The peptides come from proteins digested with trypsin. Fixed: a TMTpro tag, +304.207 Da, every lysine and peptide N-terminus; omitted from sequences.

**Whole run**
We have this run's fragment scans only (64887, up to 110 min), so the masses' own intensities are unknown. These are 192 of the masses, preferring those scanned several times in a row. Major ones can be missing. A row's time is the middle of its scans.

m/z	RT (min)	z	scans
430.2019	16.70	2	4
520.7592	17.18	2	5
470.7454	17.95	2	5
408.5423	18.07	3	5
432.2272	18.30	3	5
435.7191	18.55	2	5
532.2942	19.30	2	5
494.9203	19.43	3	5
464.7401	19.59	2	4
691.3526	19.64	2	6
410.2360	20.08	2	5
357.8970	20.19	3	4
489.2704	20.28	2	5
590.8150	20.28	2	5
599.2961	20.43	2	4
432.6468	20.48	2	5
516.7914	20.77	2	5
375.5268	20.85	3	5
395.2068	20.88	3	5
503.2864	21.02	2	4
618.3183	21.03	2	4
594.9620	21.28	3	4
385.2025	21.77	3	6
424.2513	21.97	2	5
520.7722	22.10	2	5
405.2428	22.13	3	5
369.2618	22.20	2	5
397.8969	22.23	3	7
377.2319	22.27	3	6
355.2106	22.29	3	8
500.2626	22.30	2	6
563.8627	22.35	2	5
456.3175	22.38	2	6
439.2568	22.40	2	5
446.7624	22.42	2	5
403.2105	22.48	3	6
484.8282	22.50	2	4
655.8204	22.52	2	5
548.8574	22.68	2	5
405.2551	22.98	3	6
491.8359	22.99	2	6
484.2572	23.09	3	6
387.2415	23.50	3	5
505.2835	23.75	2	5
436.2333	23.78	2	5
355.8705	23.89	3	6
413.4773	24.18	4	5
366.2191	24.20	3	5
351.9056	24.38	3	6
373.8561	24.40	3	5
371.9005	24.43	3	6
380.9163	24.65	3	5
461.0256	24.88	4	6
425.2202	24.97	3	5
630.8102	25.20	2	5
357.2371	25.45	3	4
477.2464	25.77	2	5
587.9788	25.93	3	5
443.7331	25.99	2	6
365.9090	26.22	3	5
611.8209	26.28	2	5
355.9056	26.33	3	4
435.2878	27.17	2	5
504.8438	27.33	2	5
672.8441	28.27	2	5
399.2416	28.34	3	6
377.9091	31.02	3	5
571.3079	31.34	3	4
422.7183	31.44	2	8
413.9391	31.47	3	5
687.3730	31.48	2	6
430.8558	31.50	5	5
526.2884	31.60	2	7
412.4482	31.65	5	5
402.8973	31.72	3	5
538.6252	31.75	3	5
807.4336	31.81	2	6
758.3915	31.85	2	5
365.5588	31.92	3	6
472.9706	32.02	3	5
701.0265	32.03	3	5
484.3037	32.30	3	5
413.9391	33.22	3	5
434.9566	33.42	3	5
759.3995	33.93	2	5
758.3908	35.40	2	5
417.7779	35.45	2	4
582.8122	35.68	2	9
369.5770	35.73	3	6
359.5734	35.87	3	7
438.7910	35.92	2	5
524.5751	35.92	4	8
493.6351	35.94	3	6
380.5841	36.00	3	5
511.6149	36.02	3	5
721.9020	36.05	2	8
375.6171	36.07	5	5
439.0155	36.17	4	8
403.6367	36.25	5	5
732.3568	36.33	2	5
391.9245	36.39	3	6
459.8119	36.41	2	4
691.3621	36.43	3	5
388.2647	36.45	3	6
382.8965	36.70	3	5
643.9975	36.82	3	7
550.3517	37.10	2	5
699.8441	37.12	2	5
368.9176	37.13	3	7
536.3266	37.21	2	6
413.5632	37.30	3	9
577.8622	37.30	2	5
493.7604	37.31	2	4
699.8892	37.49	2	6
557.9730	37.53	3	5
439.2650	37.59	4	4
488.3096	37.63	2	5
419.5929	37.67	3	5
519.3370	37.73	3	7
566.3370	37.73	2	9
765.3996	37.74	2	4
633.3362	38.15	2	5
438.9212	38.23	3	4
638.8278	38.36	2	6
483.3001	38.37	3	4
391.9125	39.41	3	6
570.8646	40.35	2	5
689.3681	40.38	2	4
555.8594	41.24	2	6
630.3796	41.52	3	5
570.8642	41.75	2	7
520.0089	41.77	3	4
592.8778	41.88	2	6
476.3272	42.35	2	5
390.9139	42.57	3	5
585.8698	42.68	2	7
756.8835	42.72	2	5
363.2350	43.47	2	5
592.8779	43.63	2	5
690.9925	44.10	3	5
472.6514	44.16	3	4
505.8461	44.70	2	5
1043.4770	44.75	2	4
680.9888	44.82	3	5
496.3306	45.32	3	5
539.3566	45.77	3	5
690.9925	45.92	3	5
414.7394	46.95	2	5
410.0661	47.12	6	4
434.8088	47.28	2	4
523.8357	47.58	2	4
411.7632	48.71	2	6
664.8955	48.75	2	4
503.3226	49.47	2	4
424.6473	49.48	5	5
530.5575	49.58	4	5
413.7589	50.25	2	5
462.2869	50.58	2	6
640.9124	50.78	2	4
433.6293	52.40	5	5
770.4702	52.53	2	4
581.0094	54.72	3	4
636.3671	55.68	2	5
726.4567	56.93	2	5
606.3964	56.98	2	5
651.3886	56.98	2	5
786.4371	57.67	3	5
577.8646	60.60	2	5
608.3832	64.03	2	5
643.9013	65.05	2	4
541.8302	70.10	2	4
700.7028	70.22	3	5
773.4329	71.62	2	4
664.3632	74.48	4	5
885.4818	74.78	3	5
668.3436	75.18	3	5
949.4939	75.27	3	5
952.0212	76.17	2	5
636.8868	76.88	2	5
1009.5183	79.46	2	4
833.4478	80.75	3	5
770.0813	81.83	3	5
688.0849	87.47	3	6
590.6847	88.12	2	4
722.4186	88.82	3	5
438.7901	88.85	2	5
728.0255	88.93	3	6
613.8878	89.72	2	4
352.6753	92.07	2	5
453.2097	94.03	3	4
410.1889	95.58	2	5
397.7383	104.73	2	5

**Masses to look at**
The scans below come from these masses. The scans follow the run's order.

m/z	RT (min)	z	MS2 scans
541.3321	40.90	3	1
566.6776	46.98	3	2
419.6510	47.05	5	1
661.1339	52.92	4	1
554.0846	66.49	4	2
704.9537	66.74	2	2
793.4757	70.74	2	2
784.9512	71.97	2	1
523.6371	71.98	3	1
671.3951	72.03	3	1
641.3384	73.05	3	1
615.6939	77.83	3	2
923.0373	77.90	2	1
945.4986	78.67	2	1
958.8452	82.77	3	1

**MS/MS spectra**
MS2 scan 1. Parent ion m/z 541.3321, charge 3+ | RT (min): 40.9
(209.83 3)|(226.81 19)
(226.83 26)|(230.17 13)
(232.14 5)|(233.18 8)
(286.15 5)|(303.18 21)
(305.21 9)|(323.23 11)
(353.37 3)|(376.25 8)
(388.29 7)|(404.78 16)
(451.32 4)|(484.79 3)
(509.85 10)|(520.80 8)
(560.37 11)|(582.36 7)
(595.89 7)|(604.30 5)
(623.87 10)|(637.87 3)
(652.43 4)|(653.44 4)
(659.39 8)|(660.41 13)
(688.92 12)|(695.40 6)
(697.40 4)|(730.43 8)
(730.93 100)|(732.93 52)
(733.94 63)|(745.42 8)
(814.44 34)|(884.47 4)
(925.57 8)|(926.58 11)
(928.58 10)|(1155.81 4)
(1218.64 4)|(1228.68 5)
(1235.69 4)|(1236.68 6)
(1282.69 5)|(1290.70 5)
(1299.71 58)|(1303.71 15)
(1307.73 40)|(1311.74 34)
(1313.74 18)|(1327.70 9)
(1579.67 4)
Peptide: AKPLTAEGAR [99%]
Peak assignments:
  286.15 y3-NH3
  303.18 y3
  305.21 cleaved tag
  376.25 b1
  404.78 b2++
  509.85 b4++
  560.37 b5++
  595.89 b6++
  604.30 y6
  623.87 y9++
  660.41 b7++
  688.92 b8++
  814.44 y8

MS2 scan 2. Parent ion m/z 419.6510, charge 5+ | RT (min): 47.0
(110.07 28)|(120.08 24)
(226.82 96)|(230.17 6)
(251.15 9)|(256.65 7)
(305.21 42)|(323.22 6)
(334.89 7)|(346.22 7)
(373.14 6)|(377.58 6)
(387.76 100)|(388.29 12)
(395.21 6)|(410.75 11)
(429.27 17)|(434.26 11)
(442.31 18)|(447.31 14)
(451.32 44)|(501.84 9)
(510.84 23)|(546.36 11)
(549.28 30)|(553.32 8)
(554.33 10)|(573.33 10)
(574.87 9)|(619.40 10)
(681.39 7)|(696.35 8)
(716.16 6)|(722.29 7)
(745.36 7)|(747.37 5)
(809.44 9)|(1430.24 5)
Peptide: EDFLHQHKK [99%]
Peak assignments:
  110.07 imm H
  120.08 imm F
  305.21 cleaved tag
  429.27 y5+++
  434.26 b1
  442.31 y2++
  451.32 y1
  510.84 y3++
  549.28 b2
  554.33 y8+++
  574.87 y4++
  696.35 b3
  809.44 b4

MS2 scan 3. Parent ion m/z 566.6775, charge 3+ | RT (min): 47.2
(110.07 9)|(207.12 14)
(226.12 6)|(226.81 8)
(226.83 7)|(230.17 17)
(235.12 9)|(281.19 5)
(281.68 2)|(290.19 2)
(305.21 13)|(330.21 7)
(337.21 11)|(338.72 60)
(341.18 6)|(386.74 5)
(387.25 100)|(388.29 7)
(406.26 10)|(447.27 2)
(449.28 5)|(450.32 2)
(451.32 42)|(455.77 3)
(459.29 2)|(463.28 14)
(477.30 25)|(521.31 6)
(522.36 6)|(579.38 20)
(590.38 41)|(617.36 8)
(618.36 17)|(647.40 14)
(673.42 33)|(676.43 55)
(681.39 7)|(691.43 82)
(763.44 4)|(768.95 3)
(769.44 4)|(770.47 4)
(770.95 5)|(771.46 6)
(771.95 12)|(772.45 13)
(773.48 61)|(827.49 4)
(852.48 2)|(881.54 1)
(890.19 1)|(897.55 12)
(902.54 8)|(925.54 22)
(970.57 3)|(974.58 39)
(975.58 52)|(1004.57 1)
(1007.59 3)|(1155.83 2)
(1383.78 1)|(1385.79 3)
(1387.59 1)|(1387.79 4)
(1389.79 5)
Peptide: TALTPHPPQK [99%]
Peak assignments:
  110.07 imm H
  207.12 internal PH-CO
  226.12 internal PQ
  235.12 internal PH
  281.68 y2-NH3++
  290.19 y2++
  305.21 cleaved tag
  330.21 y3-NH3++
  338.72 y3++
  387.25 y4++
  406.26 b1
  451.32 y1
  455.77 y5++
  459.29 b2-H2O
  463.28 b6++
  477.30 b2
  579.38 y2
  590.38 b3
  673.42 b4-H2O
  676.43 y3
  691.43 b4
  770.47 b5-H2O
  773.48 y4
  897.55 a6
  925.54 b6
  1007.59 y6

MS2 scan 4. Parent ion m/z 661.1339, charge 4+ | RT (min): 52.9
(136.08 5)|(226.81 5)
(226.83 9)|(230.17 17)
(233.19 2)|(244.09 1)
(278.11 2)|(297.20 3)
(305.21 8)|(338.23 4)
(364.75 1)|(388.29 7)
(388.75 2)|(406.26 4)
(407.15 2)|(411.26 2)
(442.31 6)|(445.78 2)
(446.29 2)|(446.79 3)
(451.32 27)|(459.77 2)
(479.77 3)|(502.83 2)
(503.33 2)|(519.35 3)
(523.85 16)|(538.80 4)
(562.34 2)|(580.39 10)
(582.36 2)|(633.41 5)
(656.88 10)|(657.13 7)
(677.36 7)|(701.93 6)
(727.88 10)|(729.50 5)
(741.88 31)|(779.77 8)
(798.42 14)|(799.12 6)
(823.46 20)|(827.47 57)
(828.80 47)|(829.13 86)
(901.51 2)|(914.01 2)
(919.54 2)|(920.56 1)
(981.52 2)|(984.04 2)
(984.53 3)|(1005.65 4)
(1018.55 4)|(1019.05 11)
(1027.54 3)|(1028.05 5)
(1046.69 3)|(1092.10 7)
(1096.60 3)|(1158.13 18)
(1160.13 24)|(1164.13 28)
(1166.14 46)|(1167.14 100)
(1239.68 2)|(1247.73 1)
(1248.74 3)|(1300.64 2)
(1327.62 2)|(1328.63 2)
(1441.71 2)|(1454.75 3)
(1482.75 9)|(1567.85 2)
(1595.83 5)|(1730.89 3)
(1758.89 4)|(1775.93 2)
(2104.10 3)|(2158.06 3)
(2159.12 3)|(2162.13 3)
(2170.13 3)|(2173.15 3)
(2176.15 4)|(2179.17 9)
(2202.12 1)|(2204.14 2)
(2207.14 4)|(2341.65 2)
Peptide: TLRENGTYNEIYKK [99%]
Peak assignments:
  136.08 imm Y
  305.21 cleaved tag
  338.23 b3++
  406.26 b1
  407.15 internal YNE
  442.31 y2++
  451.32 y1
  459.77 b5++
  479.77 b6-NH3++
  519.35 b2
  523.85 y3++
  538.80 b7++
  580.39 y4++
  656.88 parent-NH3++++
  657.13 parent-NH3++++ iso1
  677.36 b9++
  701.93 y6++
  741.88 b10++
  798.42 b11++
  901.51 b5-NH3
  984.04 y11++
  1046.69 y3
  1454.75 a10
  1482.75 b10
  1595.83 b11
  1730.89 a12
  1758.89 b12

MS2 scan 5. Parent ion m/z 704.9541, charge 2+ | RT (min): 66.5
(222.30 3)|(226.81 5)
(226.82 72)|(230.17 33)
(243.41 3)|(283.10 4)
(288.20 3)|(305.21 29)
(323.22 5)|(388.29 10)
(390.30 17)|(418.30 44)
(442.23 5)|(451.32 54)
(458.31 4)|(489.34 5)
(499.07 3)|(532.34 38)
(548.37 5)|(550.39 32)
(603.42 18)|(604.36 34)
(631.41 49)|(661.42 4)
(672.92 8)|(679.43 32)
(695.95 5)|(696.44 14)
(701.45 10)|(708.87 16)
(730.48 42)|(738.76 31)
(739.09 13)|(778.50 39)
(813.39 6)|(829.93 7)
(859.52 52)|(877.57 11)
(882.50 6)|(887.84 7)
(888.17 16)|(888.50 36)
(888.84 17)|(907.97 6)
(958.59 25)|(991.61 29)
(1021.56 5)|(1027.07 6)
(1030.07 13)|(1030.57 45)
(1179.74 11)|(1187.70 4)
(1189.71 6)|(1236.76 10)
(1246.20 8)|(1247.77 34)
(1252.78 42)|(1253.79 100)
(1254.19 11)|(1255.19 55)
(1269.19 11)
Peptide: LNVVEVK [99%]
Peak assignments:
  305.21 cleaved tag
  390.30 a1
  418.30 b1
  442.23 internal NVVE
  451.32 y1
  532.34 b2
  550.39 y2
  603.42 a3
  631.41 b3
  661.42 y3-H2O
  679.43 y3
  695.95 parent-H2O++
  696.44 parent-NH3++
  730.48 b4
  778.50 y4
  859.52 b5
  877.57 y5
  958.59 b6
  991.61 y6

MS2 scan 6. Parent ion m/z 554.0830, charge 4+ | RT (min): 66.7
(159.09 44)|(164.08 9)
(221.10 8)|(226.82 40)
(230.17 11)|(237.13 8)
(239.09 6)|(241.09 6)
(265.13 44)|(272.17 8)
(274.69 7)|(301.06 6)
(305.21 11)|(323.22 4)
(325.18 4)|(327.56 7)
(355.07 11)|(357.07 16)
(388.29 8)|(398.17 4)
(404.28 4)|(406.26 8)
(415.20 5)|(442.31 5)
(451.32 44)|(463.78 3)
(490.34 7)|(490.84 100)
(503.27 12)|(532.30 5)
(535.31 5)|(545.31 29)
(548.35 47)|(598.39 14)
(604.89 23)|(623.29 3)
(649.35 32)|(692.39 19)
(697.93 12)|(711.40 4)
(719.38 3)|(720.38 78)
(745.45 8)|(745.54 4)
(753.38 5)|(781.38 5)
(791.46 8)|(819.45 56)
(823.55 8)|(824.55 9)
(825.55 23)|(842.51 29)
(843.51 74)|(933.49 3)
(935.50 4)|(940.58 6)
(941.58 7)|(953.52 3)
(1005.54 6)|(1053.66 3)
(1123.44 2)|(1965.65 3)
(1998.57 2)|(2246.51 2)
Peptide: TEGGAVWLDPKK [99%]
Peak assignments:
  159.09 imm W
  305.21 cleaved tag
  327.56 y3+++
  406.26 b1
  415.20 internal WLD
  442.31 y2++
  451.32 y1
  490.84 y3++
  535.31 b2
  548.35 y4++
  604.89 y5++
  649.35 b4
  692.39 a5
  697.93 y6++
  720.38 b5
  791.46 a6
  819.45 b6
  1005.54 b7

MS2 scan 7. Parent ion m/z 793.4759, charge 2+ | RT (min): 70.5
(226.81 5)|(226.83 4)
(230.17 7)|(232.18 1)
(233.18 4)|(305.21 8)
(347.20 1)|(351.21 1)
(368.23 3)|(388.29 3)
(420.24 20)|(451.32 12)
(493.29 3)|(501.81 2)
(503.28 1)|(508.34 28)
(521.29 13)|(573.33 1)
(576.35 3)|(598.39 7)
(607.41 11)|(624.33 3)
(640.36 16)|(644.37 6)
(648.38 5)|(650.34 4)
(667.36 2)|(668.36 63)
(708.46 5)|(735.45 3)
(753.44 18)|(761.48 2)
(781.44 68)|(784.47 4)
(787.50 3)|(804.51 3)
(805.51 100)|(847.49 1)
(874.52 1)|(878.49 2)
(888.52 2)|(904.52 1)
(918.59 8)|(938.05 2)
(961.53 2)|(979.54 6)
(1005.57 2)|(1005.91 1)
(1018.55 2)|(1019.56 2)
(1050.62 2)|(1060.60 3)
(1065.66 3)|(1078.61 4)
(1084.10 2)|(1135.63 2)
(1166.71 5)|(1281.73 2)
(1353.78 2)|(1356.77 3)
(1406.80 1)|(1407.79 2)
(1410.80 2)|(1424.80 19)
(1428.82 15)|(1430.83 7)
Peptide: DTFIPTVGK [99%]
Peak assignments:
  305.21 cleaved tag
  420.24 b1
  451.32 y1
  493.29 a2
  503.28 b2-H2O
  508.34 y2
  521.29 b2
  607.41 y3
  640.36 a3
  668.36 b3
  708.46 y4
  753.44 a4
  781.44 b4
  784.47 parent-H2O++
  787.50 y5-H2O
  805.51 y5
  878.49 b5
  918.59 y6
  961.53 b6-H2O
  979.54 b6
  1050.62 a7
  1060.60 b7-H2O
  1065.66 y7
  1078.61 b7
  1135.63 b8
  1166.71 y8

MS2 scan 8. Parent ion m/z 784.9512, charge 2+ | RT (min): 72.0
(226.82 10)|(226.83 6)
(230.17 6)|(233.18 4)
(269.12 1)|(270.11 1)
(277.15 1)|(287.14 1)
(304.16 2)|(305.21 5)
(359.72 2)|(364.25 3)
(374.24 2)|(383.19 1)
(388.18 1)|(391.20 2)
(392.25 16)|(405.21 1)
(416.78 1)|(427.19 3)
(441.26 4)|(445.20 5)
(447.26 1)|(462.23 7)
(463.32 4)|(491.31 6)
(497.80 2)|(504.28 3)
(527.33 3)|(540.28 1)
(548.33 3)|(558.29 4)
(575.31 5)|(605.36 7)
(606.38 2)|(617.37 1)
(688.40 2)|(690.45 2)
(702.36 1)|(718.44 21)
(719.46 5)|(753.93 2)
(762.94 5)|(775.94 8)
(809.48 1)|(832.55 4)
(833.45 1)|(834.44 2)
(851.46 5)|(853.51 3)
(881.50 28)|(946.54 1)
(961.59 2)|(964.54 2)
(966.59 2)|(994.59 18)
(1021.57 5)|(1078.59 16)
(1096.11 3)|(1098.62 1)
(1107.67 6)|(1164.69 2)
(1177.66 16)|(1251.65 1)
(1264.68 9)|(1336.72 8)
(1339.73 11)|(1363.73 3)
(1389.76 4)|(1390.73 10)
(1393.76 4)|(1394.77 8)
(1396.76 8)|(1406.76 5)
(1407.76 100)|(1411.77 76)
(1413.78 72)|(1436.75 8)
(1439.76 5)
Peptide: SVGGLYIIGTER [99%]
Peak assignments:
  287.14 y2-NH3
  304.16 y2
  305.21 cleaved tag
  364.25 a1
  388.18 y3-NH3
  391.20 internal GGLY
  392.25 b1
  405.21 y3
  445.20 y4-NH3
  447.26 internal GLYI
  462.23 y4
  463.32 a2
  491.31 b2
  548.33 b3
  558.29 y5-NH3
  575.31 y5
  605.36 b4
  688.40 y6
  690.45 a5
  718.44 b5
  775.94 parent-H2O++
  833.45 y7-H2O
  834.44 y7-NH3
  851.46 y7
  853.51 a6
  881.50 b6
  946.54 y8-H2O
  964.54 y8
  966.59 a7
  994.59 b7
  1021.57 y9
  1078.59 y10
  1107.67 b8
  1164.69 b9
  1177.66 y11

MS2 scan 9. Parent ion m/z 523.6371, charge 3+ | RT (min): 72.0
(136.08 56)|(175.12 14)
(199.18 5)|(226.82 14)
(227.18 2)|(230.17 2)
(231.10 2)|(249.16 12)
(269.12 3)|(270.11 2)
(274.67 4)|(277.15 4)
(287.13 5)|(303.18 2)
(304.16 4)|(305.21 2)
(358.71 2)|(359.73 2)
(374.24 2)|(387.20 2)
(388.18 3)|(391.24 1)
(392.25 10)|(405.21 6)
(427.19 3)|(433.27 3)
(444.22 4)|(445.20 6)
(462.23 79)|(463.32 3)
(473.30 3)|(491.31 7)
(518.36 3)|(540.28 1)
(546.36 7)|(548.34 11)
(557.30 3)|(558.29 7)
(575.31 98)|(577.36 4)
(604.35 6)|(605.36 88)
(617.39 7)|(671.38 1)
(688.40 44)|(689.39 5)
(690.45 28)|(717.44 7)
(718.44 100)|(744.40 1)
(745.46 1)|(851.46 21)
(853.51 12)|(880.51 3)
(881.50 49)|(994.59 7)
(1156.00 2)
The same neutral mass as scan 8, at another charge and at about the same time. Shared peaks include that scan's b6, b7, y2, y3, y4, y5, y6 and y7.
Peptide: SVGGLYIIGTER [99%]
Peak assignments:
  136.08 imm Y
  175.12 y1
  199.18 internal II-CO
  227.18 internal II
  231.10 internal TE
  249.16 internal LY-CO
  277.15 internal LY
  287.13 y2-NH3
  304.16 y2
  305.21 cleaved tag
  387.20 y3-H2O
  388.18 y3-NH3
  392.25 b1
  405.21 y3
  444.22 y4-H2O
  445.20 y4-NH3
  462.23 y4
  463.32 a2
  473.30 b2-H2O
  491.31 b2
  548.34 b3
  557.30 y5-H2O
  558.29 y5-NH3
  575.31 y5
  577.36 a4
  605.36 b4
  671.38 y6-NH3
  688.40 y6
  690.45 a5
  718.44 b5
  851.46 y7
  853.51 a6
  881.50 b6
  994.59 b7

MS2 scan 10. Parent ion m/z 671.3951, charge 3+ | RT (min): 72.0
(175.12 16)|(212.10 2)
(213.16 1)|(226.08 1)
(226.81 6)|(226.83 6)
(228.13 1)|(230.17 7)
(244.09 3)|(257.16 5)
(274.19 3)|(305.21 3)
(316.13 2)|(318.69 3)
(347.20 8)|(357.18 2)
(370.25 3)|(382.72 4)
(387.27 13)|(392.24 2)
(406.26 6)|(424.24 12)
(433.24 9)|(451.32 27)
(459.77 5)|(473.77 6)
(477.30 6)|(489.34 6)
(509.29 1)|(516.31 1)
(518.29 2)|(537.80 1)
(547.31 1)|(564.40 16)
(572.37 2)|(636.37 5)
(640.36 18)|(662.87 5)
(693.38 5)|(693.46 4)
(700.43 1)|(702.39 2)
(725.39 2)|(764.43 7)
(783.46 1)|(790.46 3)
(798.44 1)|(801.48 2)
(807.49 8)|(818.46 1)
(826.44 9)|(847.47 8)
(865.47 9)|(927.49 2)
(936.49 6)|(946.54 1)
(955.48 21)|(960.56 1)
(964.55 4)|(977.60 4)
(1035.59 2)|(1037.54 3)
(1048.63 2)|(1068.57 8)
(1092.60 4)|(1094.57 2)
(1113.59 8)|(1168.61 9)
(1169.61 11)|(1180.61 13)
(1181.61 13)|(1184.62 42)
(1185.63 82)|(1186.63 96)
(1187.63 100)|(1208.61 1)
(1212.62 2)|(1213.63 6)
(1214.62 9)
Peptide: LAM(ox)GATVAGLNEIK [99%]
Peak assignments:
  305.21 cleaved tag
  451.32 y1
  489.34 b2
  516.31 y7-NH3++
  564.40 y2
  572.37 b3-CH4SO
  636.37 b3
  700.43 b5-CH4SO
  764.43 b5
  790.46 y4-NH3
  801.48 b6-CH4SO
  807.49 y4
  847.47 b6-H2O
  865.47 b6
  946.54 b7-H2O
  960.56 y6-NH3
  964.55 b7
  977.60 y6
  1035.59 b8
  1048.63 y7
  1092.60 b9
Likely interfering peptide: TAYWELVR [z=2] - y1 175.12, y2 274.19, y3 387.27, b2 477.30, b3 640.36, y5 702.39, b4 826.44, b5 955.48, b6 1068.57

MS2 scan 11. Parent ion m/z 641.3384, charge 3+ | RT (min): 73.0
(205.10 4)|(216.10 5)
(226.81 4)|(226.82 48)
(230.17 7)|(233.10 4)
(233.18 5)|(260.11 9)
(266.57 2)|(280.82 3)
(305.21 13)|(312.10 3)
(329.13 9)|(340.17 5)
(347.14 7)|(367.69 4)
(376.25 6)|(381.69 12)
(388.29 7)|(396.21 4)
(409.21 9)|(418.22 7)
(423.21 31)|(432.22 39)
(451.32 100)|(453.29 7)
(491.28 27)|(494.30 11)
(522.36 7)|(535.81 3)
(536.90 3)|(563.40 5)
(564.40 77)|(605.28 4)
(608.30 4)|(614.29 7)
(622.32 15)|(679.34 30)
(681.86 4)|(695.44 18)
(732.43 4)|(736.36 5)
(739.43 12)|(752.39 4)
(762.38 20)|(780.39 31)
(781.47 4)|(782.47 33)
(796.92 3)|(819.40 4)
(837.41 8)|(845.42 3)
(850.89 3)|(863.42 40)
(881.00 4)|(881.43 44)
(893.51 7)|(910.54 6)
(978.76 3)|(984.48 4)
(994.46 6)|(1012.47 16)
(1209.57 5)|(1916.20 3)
Peptide: ADMGTTMQSMLK [99%]
Peak assignments:
  205.10 internal TM-CO
  216.10 internal QS
  233.10 internal TM
  260.11 internal MQ
  305.21 cleaved tag
  329.13 internal MQS-H2O
  347.14 internal MQS
  376.25 b1
  451.32 y1
  491.28 b2
  564.40 y2
  622.32 b3
  679.34 b4
  695.44 y3
  752.39 a5
  762.38 b5-H2O
  780.39 b5
  782.47 y4
  863.42 b6-H2O
  881.43 b6
  893.51 y5-NH3
  910.54 y5
  984.48 a7
  994.46 b7-H2O
  1012.47 b7

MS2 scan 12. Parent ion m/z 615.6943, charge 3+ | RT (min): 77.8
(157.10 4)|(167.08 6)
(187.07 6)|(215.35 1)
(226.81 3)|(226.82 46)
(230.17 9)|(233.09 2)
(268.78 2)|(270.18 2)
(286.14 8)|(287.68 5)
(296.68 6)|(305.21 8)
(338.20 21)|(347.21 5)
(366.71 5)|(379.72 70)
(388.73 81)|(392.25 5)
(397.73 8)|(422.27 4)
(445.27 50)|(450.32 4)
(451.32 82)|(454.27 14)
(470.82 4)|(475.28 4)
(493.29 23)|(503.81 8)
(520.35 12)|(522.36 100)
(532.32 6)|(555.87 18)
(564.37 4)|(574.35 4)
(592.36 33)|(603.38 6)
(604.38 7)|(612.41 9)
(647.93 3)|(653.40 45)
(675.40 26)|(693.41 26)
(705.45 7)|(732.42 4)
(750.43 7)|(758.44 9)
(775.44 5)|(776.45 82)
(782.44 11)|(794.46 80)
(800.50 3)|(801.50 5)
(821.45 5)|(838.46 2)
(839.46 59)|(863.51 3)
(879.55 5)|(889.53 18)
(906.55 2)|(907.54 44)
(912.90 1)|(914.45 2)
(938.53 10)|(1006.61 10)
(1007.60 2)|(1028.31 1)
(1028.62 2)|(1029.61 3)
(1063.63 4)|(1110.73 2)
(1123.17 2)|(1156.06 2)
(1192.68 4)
Peptide: STVTTLVGEMAK [99%]
Peak assignments:
  157.10 internal VG
  187.07 internal GE
  270.18 internal LVG
  286.14 internal VGE
  305.21 cleaved tag
  392.25 b1
  451.32 y1
  475.28 b2-H2O
  493.29 b2
  522.36 y2
  564.37 a3
  574.35 b3-H2O
  592.36 b3
  653.40 y3
  675.40 b4-H2O
  693.41 b4
  776.45 b5-H2O
  782.44 y4
  794.46 b5
  821.45 y5-H2O
  839.46 y5
  879.55 a6
  889.53 b6-H2O
  907.54 b6
  938.53 y6
  1006.61 b7
  1063.63 b8
  1192.68 b9

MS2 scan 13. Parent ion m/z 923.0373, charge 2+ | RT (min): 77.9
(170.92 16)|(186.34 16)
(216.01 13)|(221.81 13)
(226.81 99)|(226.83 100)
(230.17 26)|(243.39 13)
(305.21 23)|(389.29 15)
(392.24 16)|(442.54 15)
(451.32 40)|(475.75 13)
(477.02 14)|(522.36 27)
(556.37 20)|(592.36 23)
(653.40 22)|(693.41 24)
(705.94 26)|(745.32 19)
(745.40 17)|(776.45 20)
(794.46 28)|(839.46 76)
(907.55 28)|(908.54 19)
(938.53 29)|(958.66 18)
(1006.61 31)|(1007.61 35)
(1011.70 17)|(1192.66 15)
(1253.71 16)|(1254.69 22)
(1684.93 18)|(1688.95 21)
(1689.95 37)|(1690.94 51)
The same neutral mass as scan 12, at another charge and at about the same time. Shared peaks include that scan's b6, b7, b9, y1, y2, y3, y5 and y6.
Peptide: STVTTLVGEMAK [99%]
Peak assignments:
  305.21 cleaved tag
  392.24 b1
  451.32 y1
  522.36 y2
  592.36 b3
  653.40 y3
  693.41 b4
  776.45 b5-H2O
  794.46 b5
  839.46 y5
  907.55 b6
  938.53 y6
  1006.61 b7
  1007.61 b7 iso1
  1192.66 b9
  1253.71 y9

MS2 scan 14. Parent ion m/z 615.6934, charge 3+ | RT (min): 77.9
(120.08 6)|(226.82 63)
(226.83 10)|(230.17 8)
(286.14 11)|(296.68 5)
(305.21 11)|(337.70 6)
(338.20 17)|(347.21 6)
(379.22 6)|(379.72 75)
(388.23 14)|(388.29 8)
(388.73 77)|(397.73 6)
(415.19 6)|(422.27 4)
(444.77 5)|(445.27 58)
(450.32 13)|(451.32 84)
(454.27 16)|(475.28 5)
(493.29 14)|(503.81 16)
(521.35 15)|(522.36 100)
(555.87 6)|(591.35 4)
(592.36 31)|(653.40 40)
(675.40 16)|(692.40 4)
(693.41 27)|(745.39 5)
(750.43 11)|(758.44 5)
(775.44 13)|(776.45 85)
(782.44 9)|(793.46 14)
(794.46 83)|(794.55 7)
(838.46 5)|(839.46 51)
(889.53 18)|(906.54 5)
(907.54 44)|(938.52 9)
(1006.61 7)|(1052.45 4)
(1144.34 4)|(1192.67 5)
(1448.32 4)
The same neutral mass as scan 13, at another charge and at about the same time. Recurring here: scan 13's b6, b7, b9, y1, y2, y3, y5 and y6.
Peptide: STVTTLVGEMAK [99%]
Peak assignments:
  286.14 internal VGE
  305.21 cleaved tag
  451.32 y1
  475.28 b2-H2O
  493.29 b2
  522.36 y2
  592.36 b3
  653.40 y3
  675.40 b4-H2O
  693.41 b4
  776.45 b5-H2O
  782.44 y4
  794.46 b5
  839.46 y5
  889.53 b6-H2O
  907.54 b6
  938.52 y6
  1006.61 b7
  1192.67 b9

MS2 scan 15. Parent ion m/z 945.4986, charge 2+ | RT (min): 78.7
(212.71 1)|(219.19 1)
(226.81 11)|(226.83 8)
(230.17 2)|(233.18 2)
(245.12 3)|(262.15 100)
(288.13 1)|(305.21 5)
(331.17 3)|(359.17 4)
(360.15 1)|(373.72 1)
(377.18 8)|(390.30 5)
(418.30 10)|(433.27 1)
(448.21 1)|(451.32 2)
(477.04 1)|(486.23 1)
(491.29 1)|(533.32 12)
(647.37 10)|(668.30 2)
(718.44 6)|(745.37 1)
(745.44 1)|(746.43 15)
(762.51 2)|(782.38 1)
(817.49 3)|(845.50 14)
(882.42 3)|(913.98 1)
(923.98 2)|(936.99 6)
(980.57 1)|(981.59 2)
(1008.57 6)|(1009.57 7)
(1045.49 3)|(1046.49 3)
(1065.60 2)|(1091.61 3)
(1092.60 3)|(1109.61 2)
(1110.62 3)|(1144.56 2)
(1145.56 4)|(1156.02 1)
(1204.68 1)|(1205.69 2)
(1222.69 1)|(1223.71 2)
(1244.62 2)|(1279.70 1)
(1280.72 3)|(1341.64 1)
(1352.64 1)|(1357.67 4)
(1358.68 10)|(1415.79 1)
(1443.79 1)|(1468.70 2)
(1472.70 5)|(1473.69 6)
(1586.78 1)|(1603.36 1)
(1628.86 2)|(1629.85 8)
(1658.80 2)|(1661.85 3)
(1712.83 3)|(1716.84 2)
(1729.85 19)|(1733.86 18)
Peptide: LDNVVYTLGYAN(deam)SR [99%]
Peak assignments:
  245.12 y2-NH3
  262.15 y2
  305.21 cleaved tag
  359.17 y3-H2O
  360.15 y3-NH3
  377.18 y3
  390.30 a1
  418.30 b1
  448.21 y4
  533.32 b2
  647.37 b3
  668.30 y6
  718.44 a4
  746.43 b4
  845.50 b5
  882.42 y8
  936.99 parent-NH3++
  980.57 a6
  1008.57 b6
  1009.57 b6 iso1
  1045.49 y9
  1046.49 y9 iso1
  1091.61 b7-H2O
  1092.60 b7-H2O iso1
  1109.61 b7
  1144.56 y10
  1204.68 b8-H2O
  1222.69 b8
  1223.71 b8 iso1
  1357.67 y12
  1472.70 y13
  1473.69 y13 iso1
  1628.86 b12

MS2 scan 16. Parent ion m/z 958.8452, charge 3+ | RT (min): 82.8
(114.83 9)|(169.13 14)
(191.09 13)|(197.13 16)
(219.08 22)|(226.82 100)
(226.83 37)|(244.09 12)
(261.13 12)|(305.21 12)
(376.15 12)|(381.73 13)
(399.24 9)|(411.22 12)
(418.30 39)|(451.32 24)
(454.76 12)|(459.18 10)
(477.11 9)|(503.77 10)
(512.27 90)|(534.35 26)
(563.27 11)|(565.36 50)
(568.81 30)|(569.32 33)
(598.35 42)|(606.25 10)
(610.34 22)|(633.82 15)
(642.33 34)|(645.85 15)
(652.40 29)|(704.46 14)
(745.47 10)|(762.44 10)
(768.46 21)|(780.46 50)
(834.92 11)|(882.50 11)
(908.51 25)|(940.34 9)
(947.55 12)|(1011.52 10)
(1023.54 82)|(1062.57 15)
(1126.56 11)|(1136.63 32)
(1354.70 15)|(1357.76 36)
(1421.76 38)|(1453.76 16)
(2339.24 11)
Peptide: IFSQQDLM(ox)AVPVVDENGIM(ox)K [99%]
Peak assignments:
  305.21 cleaved tag
  376.15 internal DLM(ox)
  411.22 internal PVVD
  418.30 b1
  451.32 y1
  459.18 internal SQQD
  534.35 y2-CH4SO
  565.36 b2
  598.35 y2
  652.40 b3
  704.46 y4-CH4SO
  762.44 b4-H2O
  768.46 y4
  780.46 b4
  882.50 y5
  908.51 b5
  947.55 y6-CH4SO
  1023.54 b6
  1062.57 y7-CH4SO
  1126.56 y7
  1136.63 b7
  1354.70 b9
  1357.76 y10-CH4SO
  1421.76 y10
  1453.76 b10

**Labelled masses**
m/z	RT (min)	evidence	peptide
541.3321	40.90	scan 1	AKPLTAEGAR
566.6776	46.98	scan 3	TALTPHPPQK
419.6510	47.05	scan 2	EDFLHQHKK
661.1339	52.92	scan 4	TLRENGTYNEIYKK
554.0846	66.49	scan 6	TEGGAVWLDPKK
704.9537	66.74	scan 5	LNVVEVK
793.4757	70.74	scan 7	DTFIPTVGK
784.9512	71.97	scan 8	SVGGLYIIGTER
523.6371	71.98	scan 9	SVGGLYIIGTER
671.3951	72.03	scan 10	LAM(ox)GATVAGLNEIK
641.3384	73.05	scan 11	ADMGTTMQSMLK
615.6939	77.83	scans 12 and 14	STVTTLVGEMAK
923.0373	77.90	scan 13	STVTTLVGEMAK
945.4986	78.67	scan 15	LDNVVYTLGYAN(deam)SR
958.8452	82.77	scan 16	IFSQQDLM(ox)AVPVVDENGIM(ox)K